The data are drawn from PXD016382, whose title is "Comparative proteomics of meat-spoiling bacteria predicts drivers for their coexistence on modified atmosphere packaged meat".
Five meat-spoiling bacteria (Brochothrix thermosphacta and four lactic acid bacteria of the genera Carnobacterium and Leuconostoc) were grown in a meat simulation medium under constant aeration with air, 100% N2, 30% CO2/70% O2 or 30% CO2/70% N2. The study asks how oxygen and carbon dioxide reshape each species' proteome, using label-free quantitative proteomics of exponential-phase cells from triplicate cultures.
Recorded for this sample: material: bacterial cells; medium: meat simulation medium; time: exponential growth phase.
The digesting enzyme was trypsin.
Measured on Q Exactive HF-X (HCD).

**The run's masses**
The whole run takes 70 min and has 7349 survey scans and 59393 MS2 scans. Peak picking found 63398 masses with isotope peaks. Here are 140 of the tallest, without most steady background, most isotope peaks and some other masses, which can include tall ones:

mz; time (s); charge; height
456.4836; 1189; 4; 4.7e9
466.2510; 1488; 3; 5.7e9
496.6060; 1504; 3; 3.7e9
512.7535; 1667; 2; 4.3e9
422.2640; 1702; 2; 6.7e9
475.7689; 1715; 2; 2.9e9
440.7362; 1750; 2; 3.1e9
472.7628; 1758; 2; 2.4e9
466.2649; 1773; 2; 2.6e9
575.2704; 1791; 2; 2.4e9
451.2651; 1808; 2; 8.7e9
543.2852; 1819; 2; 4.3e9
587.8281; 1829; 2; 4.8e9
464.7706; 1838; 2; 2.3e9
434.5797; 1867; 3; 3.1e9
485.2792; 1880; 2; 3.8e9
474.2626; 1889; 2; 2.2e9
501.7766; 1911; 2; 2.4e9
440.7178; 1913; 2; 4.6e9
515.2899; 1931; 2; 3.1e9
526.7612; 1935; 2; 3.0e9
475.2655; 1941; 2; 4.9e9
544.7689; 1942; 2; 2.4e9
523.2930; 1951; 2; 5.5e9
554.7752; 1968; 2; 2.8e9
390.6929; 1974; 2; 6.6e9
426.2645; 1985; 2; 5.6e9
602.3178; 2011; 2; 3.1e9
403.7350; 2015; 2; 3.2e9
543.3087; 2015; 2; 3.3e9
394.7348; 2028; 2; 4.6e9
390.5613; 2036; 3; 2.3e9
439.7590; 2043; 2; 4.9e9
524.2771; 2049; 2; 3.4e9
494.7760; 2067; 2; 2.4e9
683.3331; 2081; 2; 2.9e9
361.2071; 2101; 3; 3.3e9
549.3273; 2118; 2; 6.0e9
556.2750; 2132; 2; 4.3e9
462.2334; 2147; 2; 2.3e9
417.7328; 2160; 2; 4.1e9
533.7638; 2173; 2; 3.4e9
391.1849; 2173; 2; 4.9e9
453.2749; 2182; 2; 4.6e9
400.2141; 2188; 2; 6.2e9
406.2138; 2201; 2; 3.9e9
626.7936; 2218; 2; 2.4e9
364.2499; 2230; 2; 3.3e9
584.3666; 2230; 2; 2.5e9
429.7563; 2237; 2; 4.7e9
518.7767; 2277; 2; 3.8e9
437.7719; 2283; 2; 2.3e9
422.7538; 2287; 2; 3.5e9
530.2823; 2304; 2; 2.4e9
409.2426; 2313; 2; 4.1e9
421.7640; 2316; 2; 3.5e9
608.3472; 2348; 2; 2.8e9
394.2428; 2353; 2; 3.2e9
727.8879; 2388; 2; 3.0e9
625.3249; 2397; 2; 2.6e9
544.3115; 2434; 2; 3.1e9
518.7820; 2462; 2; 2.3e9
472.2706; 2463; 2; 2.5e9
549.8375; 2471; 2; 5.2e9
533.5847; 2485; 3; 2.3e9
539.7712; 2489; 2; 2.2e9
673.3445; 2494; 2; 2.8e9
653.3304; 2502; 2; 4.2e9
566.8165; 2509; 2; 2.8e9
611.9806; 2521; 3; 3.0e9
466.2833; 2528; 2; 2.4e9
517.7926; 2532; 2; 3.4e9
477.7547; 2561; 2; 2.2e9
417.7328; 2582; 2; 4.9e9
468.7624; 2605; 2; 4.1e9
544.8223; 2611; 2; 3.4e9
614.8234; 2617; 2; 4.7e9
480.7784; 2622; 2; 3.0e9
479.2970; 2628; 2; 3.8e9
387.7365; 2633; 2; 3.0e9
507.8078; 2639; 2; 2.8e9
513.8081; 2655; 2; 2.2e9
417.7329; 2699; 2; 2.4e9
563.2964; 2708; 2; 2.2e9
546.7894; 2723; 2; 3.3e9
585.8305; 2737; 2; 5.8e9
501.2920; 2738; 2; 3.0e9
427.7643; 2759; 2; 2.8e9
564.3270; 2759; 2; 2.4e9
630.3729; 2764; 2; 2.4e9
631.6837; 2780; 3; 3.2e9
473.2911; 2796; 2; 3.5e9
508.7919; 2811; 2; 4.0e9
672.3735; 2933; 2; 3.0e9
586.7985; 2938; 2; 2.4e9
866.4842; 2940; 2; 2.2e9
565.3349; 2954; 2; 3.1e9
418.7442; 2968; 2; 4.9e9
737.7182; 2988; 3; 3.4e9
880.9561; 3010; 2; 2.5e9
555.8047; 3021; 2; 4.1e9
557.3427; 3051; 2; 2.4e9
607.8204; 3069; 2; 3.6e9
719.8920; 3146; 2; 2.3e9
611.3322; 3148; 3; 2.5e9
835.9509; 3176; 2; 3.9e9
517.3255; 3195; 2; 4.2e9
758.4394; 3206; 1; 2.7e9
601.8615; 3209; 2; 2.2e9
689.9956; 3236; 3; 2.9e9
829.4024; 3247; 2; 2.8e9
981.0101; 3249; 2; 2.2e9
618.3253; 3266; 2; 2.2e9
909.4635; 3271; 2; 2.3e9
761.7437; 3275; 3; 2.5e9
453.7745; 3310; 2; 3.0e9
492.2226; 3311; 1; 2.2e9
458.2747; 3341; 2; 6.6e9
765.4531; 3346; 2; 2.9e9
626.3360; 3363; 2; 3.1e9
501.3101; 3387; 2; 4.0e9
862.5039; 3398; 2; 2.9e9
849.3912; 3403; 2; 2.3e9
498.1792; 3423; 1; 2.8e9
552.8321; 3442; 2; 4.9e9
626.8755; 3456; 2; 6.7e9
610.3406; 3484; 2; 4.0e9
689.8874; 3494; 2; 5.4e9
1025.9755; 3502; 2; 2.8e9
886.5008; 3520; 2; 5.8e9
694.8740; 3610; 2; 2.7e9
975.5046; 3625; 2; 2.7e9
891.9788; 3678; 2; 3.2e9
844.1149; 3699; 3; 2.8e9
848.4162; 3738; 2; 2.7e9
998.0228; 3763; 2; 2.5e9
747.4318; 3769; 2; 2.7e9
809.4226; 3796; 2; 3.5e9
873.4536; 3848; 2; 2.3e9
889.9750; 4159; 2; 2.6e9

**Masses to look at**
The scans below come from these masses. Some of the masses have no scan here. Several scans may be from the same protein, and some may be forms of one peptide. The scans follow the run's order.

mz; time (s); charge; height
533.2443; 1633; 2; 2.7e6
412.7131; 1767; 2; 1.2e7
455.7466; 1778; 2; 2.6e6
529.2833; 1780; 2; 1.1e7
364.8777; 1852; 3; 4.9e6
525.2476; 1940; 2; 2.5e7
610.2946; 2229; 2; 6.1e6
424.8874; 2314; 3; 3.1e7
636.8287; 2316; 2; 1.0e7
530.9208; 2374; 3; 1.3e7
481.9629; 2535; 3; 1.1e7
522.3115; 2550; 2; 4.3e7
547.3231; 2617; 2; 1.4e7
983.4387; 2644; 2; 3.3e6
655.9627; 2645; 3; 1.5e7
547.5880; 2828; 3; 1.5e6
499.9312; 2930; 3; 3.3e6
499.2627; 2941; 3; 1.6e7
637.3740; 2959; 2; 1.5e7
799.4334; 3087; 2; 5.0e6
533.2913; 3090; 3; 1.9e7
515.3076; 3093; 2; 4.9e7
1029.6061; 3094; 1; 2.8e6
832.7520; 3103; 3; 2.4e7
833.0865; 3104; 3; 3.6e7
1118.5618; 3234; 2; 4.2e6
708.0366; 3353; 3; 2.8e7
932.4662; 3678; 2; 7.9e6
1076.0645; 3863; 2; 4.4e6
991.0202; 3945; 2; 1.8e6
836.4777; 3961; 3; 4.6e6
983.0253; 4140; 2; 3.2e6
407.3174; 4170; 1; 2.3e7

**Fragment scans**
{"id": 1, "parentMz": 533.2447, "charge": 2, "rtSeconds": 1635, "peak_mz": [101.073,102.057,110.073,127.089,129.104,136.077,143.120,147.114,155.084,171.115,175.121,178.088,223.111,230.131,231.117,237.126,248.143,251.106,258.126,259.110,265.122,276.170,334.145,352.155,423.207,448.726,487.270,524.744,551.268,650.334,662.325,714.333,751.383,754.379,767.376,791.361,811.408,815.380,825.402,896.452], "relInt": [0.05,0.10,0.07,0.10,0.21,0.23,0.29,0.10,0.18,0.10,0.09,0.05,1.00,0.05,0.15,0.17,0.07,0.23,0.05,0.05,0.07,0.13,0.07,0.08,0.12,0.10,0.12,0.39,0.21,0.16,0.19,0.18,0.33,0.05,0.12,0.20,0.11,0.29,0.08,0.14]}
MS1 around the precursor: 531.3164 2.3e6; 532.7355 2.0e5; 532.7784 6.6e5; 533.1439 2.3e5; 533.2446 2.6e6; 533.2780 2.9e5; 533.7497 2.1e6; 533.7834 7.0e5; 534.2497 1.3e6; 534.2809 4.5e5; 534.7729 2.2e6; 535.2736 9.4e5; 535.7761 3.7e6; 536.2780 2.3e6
Sequences that fit:
#1 SYTYQTM[Oxidation]R: confident
Labelled peaks:
Imm-Q 101.073
Imm-Y 136.077
y1 175.121
a2 223.111
b2 251.106
b3-H2O 334.145
b3 352.155
y3 423.207
y4-CH4SO 487.270
y4 551.268
y5-CH4SO 650.334
y5 714.333
y6-CH4SO 751.383
y6 815.380

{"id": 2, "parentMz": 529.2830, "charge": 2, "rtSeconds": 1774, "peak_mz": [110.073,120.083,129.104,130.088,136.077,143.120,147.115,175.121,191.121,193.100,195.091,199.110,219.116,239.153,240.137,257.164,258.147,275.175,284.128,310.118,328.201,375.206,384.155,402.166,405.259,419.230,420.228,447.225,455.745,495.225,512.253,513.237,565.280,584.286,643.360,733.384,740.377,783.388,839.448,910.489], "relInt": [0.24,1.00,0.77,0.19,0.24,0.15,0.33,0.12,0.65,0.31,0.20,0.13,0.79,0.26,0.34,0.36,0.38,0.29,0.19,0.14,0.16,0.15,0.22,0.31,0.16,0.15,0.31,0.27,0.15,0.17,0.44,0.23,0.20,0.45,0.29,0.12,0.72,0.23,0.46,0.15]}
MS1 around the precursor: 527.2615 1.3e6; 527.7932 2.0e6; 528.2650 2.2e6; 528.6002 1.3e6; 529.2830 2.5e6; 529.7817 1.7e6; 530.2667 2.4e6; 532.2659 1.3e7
Sequences that fit:
#1 FAVGVHGDQK: confident
Labelled peaks:
Imm-H 110.073
Imm-F 120.083
y1-H2O 129.104
y1-NH3 130.088
y1 147.115
a2 191.121
int. HG 195.091
b2 219.116
y2-H2O 257.164
y2-NH3 258.147
y2 275.175
int. HGD 310.118
b4 375.206
y8++ 420.228
y4 447.225
y9++ 455.745
y5 584.286
y7 740.377
b8 783.388
y8 839.448
y9 910.489

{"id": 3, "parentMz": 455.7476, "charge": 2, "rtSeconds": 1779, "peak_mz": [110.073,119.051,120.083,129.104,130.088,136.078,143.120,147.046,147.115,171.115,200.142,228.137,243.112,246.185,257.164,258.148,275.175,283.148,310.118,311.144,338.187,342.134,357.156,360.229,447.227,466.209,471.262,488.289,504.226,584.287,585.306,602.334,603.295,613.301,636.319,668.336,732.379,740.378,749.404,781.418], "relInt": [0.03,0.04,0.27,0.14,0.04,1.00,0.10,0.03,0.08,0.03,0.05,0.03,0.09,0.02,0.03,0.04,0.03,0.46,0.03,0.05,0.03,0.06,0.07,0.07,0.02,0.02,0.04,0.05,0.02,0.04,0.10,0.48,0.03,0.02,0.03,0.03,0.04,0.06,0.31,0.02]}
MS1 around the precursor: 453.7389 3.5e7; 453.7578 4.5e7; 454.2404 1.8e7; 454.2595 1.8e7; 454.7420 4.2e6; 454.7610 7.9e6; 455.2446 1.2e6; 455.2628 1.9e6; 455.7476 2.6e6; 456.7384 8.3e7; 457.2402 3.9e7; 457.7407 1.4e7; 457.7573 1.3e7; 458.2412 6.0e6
Relative to scan 2, the neutral mass is about 147.07 Da lighter. The two peak together, so the shorter may have broken off the longer in the ion source. Recurring here: that scan's y1, y2, y4, y5 and y7. Moved by the same mass: scan 2's b4 to 228.137 (b3 here), b8 to 636.319 (b7 here).
Sequences that fit:
#1 AVGVHGDQK: fairly confident
Labelled peaks:
Imm-H 110.073
y1-H2O 129.104
y1-NH3 130.088
a2 143.120
y1 147.115
b2 171.115
a3 200.142
b3 228.137
y2-H2O 257.164
y2-NH3 258.148
y2 275.175
y4 447.227
y5 584.287
b7 636.319
y7 740.378

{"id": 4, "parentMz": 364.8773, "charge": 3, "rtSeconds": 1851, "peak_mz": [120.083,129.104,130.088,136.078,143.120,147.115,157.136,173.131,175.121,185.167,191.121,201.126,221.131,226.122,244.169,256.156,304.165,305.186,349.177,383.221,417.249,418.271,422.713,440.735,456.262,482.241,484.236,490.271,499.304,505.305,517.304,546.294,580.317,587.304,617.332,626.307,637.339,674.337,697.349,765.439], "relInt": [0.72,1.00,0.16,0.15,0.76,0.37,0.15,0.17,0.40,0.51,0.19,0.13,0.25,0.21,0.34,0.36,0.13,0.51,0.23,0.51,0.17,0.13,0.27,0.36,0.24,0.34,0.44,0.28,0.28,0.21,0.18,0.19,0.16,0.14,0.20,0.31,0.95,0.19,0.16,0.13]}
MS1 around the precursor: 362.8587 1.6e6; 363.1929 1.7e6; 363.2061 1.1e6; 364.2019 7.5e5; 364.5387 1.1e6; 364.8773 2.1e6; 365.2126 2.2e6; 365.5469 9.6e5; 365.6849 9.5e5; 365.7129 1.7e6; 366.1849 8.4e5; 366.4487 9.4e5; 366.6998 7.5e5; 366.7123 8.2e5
Sequences that fit:
#1 LVDKGYIER: confident
Labelled peaks:
Imm-Y 136.078
y1 175.121
a2 185.167
y2 304.165
y6++ 383.221
y3 417.249
y7++ 440.735
y8++ 490.271
y4 580.317
y5 637.339
y6 765.439
Looks chimeric with: LREGMSIGTK [z=3] - y1 147.115, y3 305.186, y4 418.271, b4 456.262, y5 505.305, b5 587.304, b6 674.337

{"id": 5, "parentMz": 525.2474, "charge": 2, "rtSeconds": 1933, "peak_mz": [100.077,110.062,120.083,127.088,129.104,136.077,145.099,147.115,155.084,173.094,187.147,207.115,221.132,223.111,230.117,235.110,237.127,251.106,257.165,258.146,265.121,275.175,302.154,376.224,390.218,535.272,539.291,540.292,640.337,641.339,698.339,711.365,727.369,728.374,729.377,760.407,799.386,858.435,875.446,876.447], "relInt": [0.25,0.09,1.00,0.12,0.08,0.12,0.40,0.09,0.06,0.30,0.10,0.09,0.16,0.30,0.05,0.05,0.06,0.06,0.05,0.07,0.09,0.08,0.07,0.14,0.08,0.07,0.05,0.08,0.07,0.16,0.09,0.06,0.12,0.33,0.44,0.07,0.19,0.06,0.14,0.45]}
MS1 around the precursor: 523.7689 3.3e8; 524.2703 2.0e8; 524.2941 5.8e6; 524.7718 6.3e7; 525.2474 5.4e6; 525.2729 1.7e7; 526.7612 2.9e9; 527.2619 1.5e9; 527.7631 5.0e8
Against scan 1, this peptide measures about 15.99 Da lighter. Shared peaks include that scan's b2. Moved by the same mass: scan 1's y4 to 535.272, y5 to 698.339, y6 to 799.386.
Sequences that fit:
#1 SYTYQTMR: fairly confident
Labelled peaks:
Imm-Y 136.077
a2 223.111
b2 251.106
y4 535.272
y5 698.339
y6 799.386

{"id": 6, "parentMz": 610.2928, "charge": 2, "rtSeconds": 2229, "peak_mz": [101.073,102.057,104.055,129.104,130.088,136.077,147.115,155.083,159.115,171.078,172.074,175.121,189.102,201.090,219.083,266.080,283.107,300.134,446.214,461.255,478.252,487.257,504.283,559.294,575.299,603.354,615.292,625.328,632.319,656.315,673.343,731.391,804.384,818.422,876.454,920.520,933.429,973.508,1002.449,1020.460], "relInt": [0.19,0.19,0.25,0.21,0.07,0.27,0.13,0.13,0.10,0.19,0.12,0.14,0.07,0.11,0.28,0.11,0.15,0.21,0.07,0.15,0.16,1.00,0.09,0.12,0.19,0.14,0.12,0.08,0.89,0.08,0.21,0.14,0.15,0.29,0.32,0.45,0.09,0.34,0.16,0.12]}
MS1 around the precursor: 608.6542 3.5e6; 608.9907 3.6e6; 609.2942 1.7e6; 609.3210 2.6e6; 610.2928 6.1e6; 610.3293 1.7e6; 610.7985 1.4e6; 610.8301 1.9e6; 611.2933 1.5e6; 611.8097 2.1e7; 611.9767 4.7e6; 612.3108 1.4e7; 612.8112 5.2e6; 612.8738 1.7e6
Sequences that fit:
#1 DMPGSEVETVR: confident
Labelled peaks:
Imm-E 102.057
Imm-M 104.055
y1 175.121
a2 219.083
y9-H2O++ 478.252
y9++ 487.257
y4 504.283
y5 603.354
y8 876.454
y9 973.508

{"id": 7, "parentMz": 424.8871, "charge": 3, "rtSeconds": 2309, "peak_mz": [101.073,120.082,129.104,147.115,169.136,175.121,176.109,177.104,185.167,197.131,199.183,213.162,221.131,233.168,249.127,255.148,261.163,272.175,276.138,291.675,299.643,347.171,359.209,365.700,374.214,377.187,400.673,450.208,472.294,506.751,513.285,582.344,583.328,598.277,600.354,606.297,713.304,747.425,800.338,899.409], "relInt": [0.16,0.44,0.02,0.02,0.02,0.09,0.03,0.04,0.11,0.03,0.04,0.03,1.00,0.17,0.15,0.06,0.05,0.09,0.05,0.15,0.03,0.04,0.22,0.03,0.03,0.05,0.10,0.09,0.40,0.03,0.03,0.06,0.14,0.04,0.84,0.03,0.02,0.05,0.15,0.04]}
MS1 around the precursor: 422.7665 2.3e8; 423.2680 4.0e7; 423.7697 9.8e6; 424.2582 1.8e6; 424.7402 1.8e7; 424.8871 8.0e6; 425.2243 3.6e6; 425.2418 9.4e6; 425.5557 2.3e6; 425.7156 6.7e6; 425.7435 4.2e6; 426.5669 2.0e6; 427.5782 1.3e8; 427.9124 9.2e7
Sequences that fit:
#1 FLIVSDNHGDR: confident
Labelled peaks:
Imm-F 120.082
y1 175.121
a2 233.168
b2 261.163
y5++ 299.643
y3 347.171
y7++ 400.673
y8++ 450.208
y9++ 506.751
y5 598.277
y6 713.304
y7 800.338
y8 899.409
Looks chimeric with: TFQLSPR [z=2] - b2 249.127, y2 272.175, y3 359.209, b3 377.187, y4 472.294, y5 600.354, y6 747.425

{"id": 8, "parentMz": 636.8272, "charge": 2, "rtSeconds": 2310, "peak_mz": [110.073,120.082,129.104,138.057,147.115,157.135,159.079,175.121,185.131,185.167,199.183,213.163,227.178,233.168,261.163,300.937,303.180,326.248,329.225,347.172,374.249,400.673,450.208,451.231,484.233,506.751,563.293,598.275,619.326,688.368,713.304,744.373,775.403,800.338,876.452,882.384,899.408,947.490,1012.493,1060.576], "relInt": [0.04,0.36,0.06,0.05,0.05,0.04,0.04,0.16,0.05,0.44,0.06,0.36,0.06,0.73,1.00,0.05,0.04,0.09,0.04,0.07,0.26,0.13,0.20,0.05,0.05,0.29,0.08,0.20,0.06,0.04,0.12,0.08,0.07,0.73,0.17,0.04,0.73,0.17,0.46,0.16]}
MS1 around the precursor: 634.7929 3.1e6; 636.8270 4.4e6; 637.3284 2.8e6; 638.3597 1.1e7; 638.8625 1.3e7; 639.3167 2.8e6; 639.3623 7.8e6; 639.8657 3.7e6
Same neutral mass as scan 7, at another charge and at about the same time. Recurring here: that scan's y3, y5, y6, y7, y7++, y8, y8++ and y9++.
Sequences that fit:
#1 FLIVSDNHGDR: confident
Labelled peaks:
Imm-H 110.073
Imm-F 120.082
y1 175.121
int. IV-CO 185.167
int. LI-CO 199.183
int. IV 213.163
int. LI 227.178
a2 233.168
b2 261.163
int. LIV 326.248
y3 347.172
b3 374.249
y7++ 400.673
y8++ 450.208
y4 484.233
y9++ 506.751
y10++ 563.293
y5 598.275
y6 713.304
y7 800.338
y8-NH3 882.384
y8 899.408
y9 1012.493

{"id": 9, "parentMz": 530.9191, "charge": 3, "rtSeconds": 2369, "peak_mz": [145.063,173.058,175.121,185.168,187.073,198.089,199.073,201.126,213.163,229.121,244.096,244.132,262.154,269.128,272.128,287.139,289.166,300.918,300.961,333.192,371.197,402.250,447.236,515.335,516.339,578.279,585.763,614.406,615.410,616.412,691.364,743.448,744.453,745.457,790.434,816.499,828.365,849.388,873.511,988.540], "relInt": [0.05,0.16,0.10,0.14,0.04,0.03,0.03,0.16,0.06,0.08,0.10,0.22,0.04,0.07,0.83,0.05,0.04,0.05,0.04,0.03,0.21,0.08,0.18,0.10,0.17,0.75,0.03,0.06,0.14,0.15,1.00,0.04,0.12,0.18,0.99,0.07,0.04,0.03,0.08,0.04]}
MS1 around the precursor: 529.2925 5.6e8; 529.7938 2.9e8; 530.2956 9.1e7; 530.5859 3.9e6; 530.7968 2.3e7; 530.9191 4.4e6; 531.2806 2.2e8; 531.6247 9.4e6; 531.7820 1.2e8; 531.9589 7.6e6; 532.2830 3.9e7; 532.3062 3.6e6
Sequences that fit: no peptide assigned

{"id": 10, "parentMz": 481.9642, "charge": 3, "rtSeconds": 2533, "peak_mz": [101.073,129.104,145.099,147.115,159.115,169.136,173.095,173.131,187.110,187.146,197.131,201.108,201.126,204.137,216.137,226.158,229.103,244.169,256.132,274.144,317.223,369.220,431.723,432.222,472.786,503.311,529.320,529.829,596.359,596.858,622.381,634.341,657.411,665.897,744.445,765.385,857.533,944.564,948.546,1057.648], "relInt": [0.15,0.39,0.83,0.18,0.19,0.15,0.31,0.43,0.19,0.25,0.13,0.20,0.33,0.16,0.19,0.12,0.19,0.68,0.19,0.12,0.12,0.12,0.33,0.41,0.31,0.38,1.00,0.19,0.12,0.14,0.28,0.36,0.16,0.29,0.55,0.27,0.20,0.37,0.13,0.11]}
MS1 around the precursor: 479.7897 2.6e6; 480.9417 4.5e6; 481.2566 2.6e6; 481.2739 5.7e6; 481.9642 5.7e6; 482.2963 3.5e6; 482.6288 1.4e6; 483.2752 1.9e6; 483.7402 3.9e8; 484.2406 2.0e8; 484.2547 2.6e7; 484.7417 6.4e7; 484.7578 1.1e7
Sequences that fit:
#1 LSSVLSISKPAVSR: confident
Labelled peaks:
a2 173.131
b2 201.126
int. SSV-H2O 256.132
int. SSV 274.144
b4-H2O 369.220
y9++ 472.786
y5 529.320
y12++ 622.381
y6 657.411
y13++ 665.897
y7 744.445
y8 857.533
y9 944.564
y10 1057.648

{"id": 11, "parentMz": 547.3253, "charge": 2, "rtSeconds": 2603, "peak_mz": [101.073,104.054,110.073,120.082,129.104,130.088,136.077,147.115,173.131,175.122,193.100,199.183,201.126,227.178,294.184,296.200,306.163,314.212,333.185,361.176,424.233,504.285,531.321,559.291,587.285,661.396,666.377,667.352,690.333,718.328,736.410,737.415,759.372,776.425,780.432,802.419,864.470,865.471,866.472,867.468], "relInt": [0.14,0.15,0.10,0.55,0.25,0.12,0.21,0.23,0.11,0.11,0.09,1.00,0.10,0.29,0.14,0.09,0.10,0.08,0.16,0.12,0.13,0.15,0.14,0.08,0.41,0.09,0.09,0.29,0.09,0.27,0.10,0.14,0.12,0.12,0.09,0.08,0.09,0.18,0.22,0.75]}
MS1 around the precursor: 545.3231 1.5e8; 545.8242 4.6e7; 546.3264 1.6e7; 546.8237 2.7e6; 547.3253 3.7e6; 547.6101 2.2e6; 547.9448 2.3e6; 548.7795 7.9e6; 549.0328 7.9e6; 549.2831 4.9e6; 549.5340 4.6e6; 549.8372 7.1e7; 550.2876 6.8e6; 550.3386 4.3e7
Sequences that fit:
#1 LISLYSAQAK: confident
Labelled peaks:
Imm-Q 101.073
y1-H2O 129.104
y1-NH3 130.088
Imm-Y 136.077
y1 147.115
a2 199.183
y2-NH3 201.126
b2 227.178
b3-H2O 296.200
b3 314.212
y5 504.285
y6 667.352
y7 780.432
y8 867.468

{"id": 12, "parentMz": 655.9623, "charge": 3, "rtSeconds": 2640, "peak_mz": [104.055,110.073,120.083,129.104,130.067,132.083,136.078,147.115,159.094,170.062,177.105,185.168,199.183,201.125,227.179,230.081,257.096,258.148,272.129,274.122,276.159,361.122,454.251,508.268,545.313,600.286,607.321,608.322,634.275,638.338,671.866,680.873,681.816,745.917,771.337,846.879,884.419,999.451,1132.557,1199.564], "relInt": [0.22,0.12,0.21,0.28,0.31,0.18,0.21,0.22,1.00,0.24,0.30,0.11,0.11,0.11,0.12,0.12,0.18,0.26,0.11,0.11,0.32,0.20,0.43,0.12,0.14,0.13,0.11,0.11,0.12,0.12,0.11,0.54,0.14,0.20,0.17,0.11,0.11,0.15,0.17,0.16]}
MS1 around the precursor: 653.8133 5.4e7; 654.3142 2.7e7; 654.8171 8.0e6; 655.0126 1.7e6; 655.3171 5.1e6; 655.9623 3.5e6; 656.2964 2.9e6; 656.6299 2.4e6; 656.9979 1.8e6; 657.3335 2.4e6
Sequences that fit:
#1 WSTNDYSLDLHQDDEK: confident
Labelled peaks:
Imm-H 110.073
y1-H2O 129.104
y2-NH3++ 130.067
Imm-Y 136.078
y1 147.115
Imm-W 159.094
int. SL 201.125
int. ND 230.081
y2-H2O 258.148
b2 274.122
y2 276.159
y10++ 600.286
y5 634.275
y11++ 681.816
y6 771.337
y14++ 846.879
y7 884.419
y8 999.451
y10 1199.564

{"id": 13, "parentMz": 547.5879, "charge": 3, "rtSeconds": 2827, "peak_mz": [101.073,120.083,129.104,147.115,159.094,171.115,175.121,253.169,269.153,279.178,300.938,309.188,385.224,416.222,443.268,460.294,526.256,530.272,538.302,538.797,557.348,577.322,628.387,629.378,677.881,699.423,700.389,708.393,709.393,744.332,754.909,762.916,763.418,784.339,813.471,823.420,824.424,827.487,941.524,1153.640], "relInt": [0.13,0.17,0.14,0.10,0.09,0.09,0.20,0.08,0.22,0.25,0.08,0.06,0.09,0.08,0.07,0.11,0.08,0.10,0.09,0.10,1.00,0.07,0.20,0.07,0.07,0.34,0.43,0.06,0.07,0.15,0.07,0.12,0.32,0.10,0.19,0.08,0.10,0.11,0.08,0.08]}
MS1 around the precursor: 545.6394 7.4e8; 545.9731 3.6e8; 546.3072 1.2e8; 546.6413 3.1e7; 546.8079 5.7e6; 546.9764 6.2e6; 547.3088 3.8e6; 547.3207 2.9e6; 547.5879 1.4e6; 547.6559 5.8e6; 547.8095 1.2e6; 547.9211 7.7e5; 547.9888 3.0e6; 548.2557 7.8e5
Sequences that fit:
#1 DMHTIDAISMYSEK: fairly confident
Labelled peaks:
y1 147.115
y4 526.256
y6 744.332
b7 784.339

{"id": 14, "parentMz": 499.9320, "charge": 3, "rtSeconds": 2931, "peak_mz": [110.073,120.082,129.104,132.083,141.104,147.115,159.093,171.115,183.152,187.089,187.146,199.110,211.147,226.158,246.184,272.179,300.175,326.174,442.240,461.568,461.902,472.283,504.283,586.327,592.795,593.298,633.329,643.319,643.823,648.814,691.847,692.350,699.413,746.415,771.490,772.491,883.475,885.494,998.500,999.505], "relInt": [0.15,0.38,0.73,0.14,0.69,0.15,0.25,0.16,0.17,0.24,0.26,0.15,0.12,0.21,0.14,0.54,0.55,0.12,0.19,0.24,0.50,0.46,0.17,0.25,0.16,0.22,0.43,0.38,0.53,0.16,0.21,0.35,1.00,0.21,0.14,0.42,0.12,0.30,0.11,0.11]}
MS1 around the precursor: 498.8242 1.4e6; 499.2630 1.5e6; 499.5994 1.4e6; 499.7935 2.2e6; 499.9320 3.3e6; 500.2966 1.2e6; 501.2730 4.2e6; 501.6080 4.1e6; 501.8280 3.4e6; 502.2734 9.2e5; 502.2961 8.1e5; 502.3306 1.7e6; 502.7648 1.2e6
Sequences that fit:
#1 LPTWDHIEELSR at M+2: confident
Labelled peaks:
Imm-H 110.073
Imm-W 159.093
a2 183.152
b2 211.147
y7++ 442.240
y11+++ 461.568
y11+++ iso1 461.902
y4 504.283
y9++ 592.795
y9++ iso1 593.298
y5 633.329
y10++ 643.319
y10++ iso1 643.823
y11++ 691.847
y11++ iso1 692.350
y6 746.415
y7 883.475
y8 998.500
y8 iso1 999.505

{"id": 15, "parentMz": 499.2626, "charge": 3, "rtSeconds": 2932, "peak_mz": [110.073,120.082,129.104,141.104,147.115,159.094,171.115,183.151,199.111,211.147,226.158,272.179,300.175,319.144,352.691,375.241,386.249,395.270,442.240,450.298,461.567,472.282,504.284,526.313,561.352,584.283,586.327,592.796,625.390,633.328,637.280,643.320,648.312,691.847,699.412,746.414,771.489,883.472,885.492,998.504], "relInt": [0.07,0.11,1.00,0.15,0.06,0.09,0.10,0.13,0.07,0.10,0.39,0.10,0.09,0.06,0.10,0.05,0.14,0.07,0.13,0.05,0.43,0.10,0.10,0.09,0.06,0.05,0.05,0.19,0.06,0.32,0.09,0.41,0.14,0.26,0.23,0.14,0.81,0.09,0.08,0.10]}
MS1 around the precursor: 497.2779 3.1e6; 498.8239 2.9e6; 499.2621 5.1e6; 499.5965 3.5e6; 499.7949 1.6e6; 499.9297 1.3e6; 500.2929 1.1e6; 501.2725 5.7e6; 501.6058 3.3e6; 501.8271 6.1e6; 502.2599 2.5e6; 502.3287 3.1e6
Sequences that fit:
#1 LPTWDHIEELSR: confident
Labelled peaks:
Imm-H 110.073
Imm-W 159.094
a2 183.151
b2 211.147
y3 375.241
y7++ 442.240
y11+++ 461.567
y4 504.284
y9-NH3++ 584.283
y9++ 592.796
y5 633.328
int. PTWDH 637.280
y10++ 643.320
y11++ 691.847
y6 746.414
y7 883.472
y8 998.504
Looks chimeric with: LWLNPEVK [z=2] - y1 147.115, b2 300.175, y4 472.282, y5 586.327, y6 699.412, y7 885.492

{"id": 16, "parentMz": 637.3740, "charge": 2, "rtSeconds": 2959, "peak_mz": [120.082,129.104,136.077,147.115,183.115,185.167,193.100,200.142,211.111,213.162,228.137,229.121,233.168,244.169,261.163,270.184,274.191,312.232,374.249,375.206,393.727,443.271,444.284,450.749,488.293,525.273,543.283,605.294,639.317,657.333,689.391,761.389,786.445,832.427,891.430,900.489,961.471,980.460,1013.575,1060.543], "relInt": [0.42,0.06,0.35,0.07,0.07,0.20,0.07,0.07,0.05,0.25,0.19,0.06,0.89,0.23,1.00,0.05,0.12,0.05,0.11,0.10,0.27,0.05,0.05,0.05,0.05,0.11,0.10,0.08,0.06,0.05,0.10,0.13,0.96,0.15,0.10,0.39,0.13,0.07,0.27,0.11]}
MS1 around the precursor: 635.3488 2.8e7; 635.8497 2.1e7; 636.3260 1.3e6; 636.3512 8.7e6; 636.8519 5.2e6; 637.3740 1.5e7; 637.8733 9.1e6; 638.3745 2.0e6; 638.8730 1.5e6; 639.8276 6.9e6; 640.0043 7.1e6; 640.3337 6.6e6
Sequences that fit:
#1 LFINPGSTSLPK: fairly confident
Labelled peaks:
Imm-F 120.082
y1-H2O 129.104
y1 147.115
int. IN-CO 200.142
int. IN 228.137
a2 233.168
y2 244.169
b2 261.163
b3 374.249
int. FIN 375.206
y8++ 393.727
y4 444.284
y9++ 450.749
b4 488.293
int. PGSTSL 543.283
y7 689.391
y8 786.445
y9 900.489
y10 1013.575
Looks chimeric with: VLVEAGVSEDVR [z=2] - b2 213.162, y2 274.191, b3 312.232, y5 605.294, y7 761.389, y8 832.427, y9 961.471, y10 1060.543

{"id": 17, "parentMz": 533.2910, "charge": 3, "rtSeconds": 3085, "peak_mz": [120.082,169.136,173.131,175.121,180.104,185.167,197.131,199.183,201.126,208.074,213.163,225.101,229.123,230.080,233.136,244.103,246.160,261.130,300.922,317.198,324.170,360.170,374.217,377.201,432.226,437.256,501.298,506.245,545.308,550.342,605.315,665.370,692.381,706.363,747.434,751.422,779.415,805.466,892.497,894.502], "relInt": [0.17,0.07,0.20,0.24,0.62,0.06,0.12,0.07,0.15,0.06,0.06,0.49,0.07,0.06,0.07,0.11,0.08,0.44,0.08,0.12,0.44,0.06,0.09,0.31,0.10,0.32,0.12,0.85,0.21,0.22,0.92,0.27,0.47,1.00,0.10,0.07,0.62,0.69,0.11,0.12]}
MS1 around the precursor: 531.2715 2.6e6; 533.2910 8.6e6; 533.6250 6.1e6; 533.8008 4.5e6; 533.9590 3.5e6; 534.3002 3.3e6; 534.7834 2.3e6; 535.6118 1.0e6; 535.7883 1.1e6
Sequences that fit:
#1 SHVLLDNLTVEMAR: confident
Labelled peaks:
int. TV-CO 173.131
y1 175.121
int. VL-CO 185.167
int. TV 201.126
int. VL 213.163
b2 225.101
int. LD 229.123
int. DN 230.080
y2 246.160
b3 324.170
y3-NH3 360.170
y3 377.201
b4 437.256
y4 506.245
b5 550.342
y5 605.315
b6 665.370
y6 706.363
a7 751.422
b7 779.415
b8 892.497

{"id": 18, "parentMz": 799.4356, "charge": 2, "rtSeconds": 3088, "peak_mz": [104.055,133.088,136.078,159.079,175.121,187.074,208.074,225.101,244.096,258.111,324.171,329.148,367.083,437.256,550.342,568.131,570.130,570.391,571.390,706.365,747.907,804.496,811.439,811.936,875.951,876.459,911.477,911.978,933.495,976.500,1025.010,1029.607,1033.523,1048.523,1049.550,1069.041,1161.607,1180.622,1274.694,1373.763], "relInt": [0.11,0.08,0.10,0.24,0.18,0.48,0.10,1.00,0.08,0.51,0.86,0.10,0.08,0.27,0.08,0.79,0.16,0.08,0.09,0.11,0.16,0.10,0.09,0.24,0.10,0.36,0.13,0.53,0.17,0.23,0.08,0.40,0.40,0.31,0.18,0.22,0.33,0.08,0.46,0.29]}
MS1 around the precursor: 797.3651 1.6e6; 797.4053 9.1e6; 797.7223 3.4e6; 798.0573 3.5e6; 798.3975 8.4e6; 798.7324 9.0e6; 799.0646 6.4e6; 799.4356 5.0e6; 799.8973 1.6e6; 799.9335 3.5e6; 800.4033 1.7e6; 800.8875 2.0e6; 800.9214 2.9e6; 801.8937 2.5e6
Same neutral mass as scan 17, at another charge and at about the same time. Shared peaks include that scan's b2, b3, b4, b5, y1 and y6.
Sequences that fit:
#1 SHVLLDNLTVEMAR: confident
Labelled peaks:
Imm-M 104.055
y1 175.121
b2 225.101
b3 324.171
b4 437.256
b5 550.342
y6 706.365
y8 933.495
y9 1048.523
y10 1161.607
y11 1274.694
y12 1373.763

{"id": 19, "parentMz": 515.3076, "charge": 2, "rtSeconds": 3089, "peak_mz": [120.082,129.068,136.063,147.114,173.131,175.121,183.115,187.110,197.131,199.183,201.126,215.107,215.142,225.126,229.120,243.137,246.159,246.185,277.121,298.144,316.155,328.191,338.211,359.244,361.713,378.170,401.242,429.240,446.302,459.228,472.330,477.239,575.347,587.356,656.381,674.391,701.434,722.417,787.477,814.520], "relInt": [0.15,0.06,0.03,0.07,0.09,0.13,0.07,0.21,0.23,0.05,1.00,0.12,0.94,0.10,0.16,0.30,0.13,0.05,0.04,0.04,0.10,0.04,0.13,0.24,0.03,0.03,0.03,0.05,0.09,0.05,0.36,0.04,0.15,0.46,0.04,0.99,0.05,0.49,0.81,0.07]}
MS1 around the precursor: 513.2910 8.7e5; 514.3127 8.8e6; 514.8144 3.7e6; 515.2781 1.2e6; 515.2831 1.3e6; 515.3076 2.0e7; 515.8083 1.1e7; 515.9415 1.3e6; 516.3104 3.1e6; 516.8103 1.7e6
Sequences that fit:
#1 EILSDIIAR: confident
Labelled peaks:
int. LS-CO 173.131
y1 175.121
int. LS-H2O 183.115
int. LS 201.126
a2 215.142
b2-H2O 225.126
int. DI 229.120
b2 243.137
y2 246.159
int. LSD-H2O 298.144
int. LSD 316.155
b3-H2O 338.211
y3 359.244
int. ILSD 429.240
y4 472.330
y5 587.356
y6-H2O 656.381
y6 674.391
y7 787.477

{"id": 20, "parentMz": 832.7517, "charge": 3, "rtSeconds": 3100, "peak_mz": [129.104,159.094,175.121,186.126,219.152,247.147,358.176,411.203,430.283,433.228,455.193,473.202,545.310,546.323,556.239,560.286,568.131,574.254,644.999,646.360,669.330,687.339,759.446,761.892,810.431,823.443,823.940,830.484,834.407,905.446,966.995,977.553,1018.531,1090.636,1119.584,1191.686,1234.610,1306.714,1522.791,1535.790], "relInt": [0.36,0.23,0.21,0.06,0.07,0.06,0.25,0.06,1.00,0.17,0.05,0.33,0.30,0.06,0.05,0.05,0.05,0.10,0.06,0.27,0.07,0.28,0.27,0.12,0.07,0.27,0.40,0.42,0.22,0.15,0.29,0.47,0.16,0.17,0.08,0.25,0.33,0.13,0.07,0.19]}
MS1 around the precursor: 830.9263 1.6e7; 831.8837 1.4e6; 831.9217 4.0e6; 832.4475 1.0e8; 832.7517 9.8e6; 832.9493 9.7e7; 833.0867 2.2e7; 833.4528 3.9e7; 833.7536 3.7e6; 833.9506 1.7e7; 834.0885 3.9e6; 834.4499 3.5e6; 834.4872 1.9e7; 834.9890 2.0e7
Sequences that fit:
#1 VFWMPNAQPIDGTHASAISPSNR: fairly confident
Labelled peaks:
Imm-W 159.094
y1 175.121
a2 219.152
b2 247.147
b3 433.228
y5 560.286
y15++ 761.892
y19++ 966.995
y15 1522.791

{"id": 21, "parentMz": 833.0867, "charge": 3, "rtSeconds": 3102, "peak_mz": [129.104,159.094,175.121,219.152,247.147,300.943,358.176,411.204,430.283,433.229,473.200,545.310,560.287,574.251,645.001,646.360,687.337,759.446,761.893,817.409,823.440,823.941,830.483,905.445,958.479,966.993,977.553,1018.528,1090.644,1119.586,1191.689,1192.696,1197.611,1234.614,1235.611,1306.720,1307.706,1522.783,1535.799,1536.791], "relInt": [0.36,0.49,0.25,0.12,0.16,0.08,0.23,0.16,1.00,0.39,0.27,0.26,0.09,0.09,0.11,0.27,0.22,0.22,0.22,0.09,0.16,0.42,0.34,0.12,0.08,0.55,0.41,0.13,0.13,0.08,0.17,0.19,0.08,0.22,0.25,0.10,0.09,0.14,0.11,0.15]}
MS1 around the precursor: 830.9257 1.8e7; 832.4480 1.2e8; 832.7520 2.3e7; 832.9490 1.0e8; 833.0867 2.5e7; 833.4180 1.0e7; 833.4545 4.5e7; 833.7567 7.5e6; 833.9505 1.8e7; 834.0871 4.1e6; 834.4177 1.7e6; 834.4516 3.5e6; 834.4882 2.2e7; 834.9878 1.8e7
Sequences that fit:
#1 VFWMPNAQPIDGTHASAISPSNR at M+1: fairly confident
Labelled peaks:
Imm-W 159.094
y1 175.121
a2 219.152
b2 247.147
int. PNAQ 411.204
b3 433.229
y5 560.287
y15++ 761.893
y16-NH3++ 817.409
y19-NH3++ 958.479
y19++ 966.993
y12 1197.611
y15 1522.783

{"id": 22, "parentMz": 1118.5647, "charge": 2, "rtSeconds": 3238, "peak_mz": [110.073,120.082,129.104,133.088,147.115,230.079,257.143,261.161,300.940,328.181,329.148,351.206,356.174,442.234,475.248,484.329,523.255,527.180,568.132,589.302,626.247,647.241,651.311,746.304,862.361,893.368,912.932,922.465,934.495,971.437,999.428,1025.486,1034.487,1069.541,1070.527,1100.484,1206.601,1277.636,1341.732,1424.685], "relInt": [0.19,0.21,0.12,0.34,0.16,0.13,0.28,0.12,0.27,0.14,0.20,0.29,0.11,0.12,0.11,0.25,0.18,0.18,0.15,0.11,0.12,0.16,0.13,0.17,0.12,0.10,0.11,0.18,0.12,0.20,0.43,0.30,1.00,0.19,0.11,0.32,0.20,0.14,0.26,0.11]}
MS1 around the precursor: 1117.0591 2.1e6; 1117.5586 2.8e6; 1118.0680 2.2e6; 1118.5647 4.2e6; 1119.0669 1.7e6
Sequences that fit: no peptide assigned

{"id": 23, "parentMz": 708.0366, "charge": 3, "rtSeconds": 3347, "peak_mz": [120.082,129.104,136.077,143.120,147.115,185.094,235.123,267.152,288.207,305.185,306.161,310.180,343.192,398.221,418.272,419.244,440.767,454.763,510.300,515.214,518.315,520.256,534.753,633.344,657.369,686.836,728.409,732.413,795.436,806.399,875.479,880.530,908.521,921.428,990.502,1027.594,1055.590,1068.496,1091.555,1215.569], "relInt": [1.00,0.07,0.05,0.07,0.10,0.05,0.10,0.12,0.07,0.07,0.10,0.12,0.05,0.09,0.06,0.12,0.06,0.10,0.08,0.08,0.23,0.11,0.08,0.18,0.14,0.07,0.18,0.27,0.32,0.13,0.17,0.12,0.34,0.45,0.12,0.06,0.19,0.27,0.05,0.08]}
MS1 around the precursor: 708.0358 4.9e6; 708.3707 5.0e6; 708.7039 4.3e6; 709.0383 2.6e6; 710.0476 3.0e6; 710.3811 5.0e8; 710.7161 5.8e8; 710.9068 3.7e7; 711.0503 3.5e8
Sequences that fit:
#1 WRPQVAGIFFNGDSELSAK: fairly confident
Labelled peaks:
Imm-F 120.082
y1-H2O 129.104
y1 147.115
y3 305.185
b2 343.192
b7++ 398.221
y4 418.272
b8++ 454.763
b7 795.436
y8 806.399
a8 880.530
b8 908.521
a9 1027.594
b9 1055.590

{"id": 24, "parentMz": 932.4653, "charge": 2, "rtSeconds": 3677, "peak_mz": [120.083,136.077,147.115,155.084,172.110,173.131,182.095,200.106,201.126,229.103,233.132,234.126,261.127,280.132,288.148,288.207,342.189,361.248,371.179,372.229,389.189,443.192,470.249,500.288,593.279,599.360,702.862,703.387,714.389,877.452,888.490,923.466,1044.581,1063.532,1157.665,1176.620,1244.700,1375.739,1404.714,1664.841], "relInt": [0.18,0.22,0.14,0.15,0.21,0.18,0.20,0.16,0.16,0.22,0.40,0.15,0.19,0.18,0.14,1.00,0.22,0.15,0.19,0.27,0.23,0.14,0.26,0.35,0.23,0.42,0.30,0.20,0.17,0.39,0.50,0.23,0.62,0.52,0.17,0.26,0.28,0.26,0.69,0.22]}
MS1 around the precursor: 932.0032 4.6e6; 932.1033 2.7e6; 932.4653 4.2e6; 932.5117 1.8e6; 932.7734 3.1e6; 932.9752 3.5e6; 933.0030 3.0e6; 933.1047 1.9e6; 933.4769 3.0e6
Sequences that fit:
#1 QAPYPMLWYDVPDIR: fairly confident
Labelled peaks:
Imm-Y 136.077
a2 172.110
b2-H2O 182.095
b2 200.106
int. PM 229.103
int. PY-CO 233.132
int. PY 261.127
b3-NH3 280.132
y2 288.207
int. PML 342.189
y4 500.288
y5 599.360
y11++ 702.862
y6 714.389
y7 877.452
precursor-H2O++ 923.466
y8 1063.532
y9 1176.620
y11 1404.714
y13 1664.841
Looks chimeric with: SIMGVMSLGVGQGADVTIK [z=2] - y1 147.115, b2 201.126, y3 361.248, b4 389.189, y9 888.490, y11 1044.581, y12 1157.665, y13 1244.700, y14 1375.739

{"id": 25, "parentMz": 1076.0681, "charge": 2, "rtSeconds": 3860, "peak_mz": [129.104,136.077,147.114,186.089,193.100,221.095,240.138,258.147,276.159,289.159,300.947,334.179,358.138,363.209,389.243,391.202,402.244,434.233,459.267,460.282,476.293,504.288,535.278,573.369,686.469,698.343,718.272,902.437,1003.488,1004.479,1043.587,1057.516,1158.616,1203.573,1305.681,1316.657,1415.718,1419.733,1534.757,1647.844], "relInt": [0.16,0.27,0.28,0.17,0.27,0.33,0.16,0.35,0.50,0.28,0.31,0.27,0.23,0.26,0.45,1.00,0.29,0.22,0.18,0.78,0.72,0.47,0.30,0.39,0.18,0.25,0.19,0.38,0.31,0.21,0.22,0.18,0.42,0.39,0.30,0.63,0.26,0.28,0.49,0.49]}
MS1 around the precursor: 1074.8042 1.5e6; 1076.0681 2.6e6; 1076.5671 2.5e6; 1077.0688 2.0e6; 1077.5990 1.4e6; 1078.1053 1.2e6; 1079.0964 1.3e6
Sequences that fit:
#1 GYLGILDNFDNNELLAIEK: confident
Labelled peaks:
y1-H2O 129.104
Imm-Y 136.077
y1 147.114
a2 193.100
b2 221.095
y2-H2O 258.147
y2 276.159
b3 334.179
int. NNE 358.138
a4 363.209
y3 389.243
b4 391.202
y4 460.282
a5 476.293
b5 504.288
y5 573.369
y9 1043.587
y10 1158.616
y11 1305.681
y12 1419.733
y13 1534.757
y14 1647.844

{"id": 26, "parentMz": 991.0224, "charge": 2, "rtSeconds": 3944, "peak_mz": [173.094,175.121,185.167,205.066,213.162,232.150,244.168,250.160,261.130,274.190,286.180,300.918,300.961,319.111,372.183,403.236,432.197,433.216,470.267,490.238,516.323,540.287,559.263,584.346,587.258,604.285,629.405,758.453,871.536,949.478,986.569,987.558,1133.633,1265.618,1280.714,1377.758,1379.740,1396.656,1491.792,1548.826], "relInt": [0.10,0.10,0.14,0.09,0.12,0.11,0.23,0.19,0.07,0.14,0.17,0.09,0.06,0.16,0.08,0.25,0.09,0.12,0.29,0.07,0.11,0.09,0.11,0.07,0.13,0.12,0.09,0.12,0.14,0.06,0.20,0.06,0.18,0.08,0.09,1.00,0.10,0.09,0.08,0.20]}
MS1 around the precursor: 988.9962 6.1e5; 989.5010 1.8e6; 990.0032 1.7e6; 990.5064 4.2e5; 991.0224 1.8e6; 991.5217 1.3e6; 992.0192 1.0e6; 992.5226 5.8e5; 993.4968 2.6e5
Sequences that fit:
#1 TAIM[Oxidation]GNPFFDIELIEVR: confident
Labelled peaks:
b2 173.094
y1 175.121
int. M[Oxidation]G 205.066
int. IM[Oxidation] 261.130
y2 274.190
b3 286.180
int. M[Oxidation]GN 319.111
y3 403.236
int. IM[Oxidation]GN 432.197
b4 433.216
b5 490.238
y4 516.323
b6-CH4SO 540.287
b6-NH3 587.258
b6 604.285
y5 629.405
y6 758.453
y7 871.536
y8 986.569
y9 1133.633
y10 1280.714
y11 1377.758
y12 1491.792
y13 1548.826

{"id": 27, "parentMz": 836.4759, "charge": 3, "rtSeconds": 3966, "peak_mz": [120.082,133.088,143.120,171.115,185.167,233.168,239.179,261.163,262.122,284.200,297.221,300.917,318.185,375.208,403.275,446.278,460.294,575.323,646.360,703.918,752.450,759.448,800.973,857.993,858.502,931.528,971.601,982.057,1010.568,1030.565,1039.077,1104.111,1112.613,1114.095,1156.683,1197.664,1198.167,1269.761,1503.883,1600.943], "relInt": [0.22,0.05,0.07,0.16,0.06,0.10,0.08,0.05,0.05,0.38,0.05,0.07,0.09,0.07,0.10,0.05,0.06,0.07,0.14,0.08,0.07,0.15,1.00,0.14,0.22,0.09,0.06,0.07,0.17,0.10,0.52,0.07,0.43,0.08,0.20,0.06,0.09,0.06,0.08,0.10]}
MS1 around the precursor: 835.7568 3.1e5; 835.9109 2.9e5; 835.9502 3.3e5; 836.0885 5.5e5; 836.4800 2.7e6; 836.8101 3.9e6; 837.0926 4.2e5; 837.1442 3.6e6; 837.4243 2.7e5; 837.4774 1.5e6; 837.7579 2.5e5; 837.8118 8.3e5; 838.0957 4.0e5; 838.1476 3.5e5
Sequences that fit:
#1 IGIFGGTFNPPHIGQLVLAETIGR: confident
Labelled peaks:
Imm-F 120.082
a2 143.120
b2 171.115
int. IF-CO 233.168
int. IF 261.163
int. FN 262.122
b3 284.200
int. GIF 318.185
int. GIFG 375.208
y4 446.278
y5 575.323
b7 646.360
y13++ 703.918
y14++ 752.450
y7 759.448
y15++ 800.973
y16++ 857.993
y16++ iso1 858.502
b18++ 931.528
y9 971.601
y18++ 982.057
y19++ 1010.568
y20-NH3++ 1030.565
y20++ 1039.077
y21-NH3++ 1104.111
y21++ 1112.613
y11 1156.683
y23++ 1197.664
y23++ iso1 1198.167
y12 1269.761
y14 1503.883
y15 1600.943

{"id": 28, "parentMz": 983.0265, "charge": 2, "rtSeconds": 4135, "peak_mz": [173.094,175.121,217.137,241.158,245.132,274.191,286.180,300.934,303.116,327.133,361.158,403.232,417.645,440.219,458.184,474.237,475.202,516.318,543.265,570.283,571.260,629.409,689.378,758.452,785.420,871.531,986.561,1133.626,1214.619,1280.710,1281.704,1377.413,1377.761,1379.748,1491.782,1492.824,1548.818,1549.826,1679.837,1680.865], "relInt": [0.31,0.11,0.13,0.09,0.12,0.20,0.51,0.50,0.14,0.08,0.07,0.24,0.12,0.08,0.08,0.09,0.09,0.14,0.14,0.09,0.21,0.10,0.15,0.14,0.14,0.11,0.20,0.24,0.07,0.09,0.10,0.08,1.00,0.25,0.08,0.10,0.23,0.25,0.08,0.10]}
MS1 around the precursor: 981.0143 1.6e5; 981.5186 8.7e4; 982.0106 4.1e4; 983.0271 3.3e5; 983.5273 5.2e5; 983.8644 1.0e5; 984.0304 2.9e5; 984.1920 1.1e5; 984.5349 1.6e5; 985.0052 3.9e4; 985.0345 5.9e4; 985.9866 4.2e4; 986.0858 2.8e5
Compared with scan 26, this peptide measures about 15.99 Da lighter. Shared peaks include that scan's y6, y7, y8, y9, y10, y11, y12 and y13. Shifted by that mass: that scan's b5 to 474.237.
Sequences that fit:
#1 TAIMGNPFFDIELIEVR: confident
Labelled peaks:
b2 173.094
y1 175.121
int. IM-CO 217.137
int. IM 245.132
y2 274.191
b3 286.180
int. MGN 303.116
y3 403.232
b5 474.237
y4 516.318
b6-H2O 570.283
b6-NH3 571.260
y5 629.409
y11++ 689.378
y6 758.452
y7 871.531
y8 986.561
y9 1133.626
y10 1280.710
y10 iso1 1281.704
y11 1377.761
y12 1491.782
y13 1548.818
y13 iso1 1549.826
y14 1679.837

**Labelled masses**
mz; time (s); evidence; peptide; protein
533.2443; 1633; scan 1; SYTYQTM[Oxidation]R; nadD
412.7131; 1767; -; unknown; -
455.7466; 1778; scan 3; AVGVHGDQK; nadD
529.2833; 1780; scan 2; FAVGVHGDQK; nadD
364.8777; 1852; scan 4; LVDKGYIER; MarR family transcriptional regulator (A0A9Q3SXR8)
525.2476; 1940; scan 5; SYTYQTMR; nadD
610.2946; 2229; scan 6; DMPGSEVETVR; MarR family transcriptional regulator (A0A9Q3SXR8)
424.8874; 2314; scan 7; FLIVSDNHGDR; Phosphoesterase (A0ABP2B7D1)
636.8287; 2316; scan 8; FLIVSDNHGDR; Phosphoesterase (A0ABP2B7D1)
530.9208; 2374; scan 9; unknown; -
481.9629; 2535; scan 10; LSSVLSISKPAVSR; MarR family transcriptional regulator (A0A9Q3SXT6)
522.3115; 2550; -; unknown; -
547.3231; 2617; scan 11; LISLYSAQAK; MarR family transcriptional regulator (A0A9Q3SXT6)
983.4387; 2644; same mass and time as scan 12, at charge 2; WSTNDYSLDLHQDDEK; trmB
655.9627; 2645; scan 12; WSTNDYSLDLHQDDEK; trmB
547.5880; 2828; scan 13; DMHTIDAISMYSEK; MarR family transcriptional regulator (A0A9Q3SXR8)
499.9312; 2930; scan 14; LPTWDHIEELSR at M+2; nadD
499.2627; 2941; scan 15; LPTWDHIEELSR; nadD
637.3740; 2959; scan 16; LFINPGSTSLPK; Phosphoesterase (A0ABP2B7D1)
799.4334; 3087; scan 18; SHVLLDNLTVEMAR; Phosphoesterase (A0ABP2B7D1)
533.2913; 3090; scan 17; SHVLLDNLTVEMAR; Phosphoesterase (A0ABP2B7D1)
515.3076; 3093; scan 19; EILSDIIAR; Phosphoesterase (A0ABP2B7D1)
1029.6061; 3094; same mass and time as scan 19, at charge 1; EILSDIIAR; Phosphoesterase (A0ABP2B7D1)
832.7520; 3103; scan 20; VFWMPNAQPIDGTHASAISPSNR; nadD
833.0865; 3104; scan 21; VFWMPNAQPIDGTHASAISPSNR at M+1; nadD
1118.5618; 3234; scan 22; unknown; -
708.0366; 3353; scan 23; WRPQVAGIFFNGDSELSAK; Phosphoesterase (A0ABP2B7D1)
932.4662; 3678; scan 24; QAPYPMLWYDVPDIR; nadD
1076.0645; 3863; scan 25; GYLGILDNFDNNELLAIEK; MarR family transcriptional regulator (A0A9Q3SXT6)
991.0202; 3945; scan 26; TAIM[Oxidation]GNPFFDIELIEVR; nadD
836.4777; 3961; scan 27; IGIFGGTFNPPHIGQLVLAETIGR; nadD
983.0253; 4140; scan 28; TAIMGNPFFDIELIEVR; nadD
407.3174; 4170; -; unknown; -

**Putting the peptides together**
- Scans 1, 2, 3, 5, 14, 15, 20, 21, 24, 26, 27 and 28: 8 peptides of Probable nicotinate-nucleotide adenylyltransferase (nadD, A0A9Q3XUG8). These scans cover residues 24-47, 54-76, 82-98, 103-110, 133-144, 148-157 and 159-173 of its 212 residues.
- Scans 4, 6 and 13: 3 peptides of MarR family transcriptional regulator (C122C_0880, A0A9Q3SXR8). These scans cover residues 43-56, 79-87 and 126-136 of its 159 residues.
- Scans 7, 8, 16, 17, 18, 19 and 23: 5 peptides of Phosphoesterase (C122C_0441, A0ABP2B7D1). These scans cover residues 4-42, 126-137 and 165-178 of its 178 residues.
- Scans 10, 11 and 25: 3 peptides of MarR family transcriptional regulator (KIJ12_07340, A0A9Q3SXT6). These scans cover residues 13-22, 65-78 and 125-143 of its 156 residues.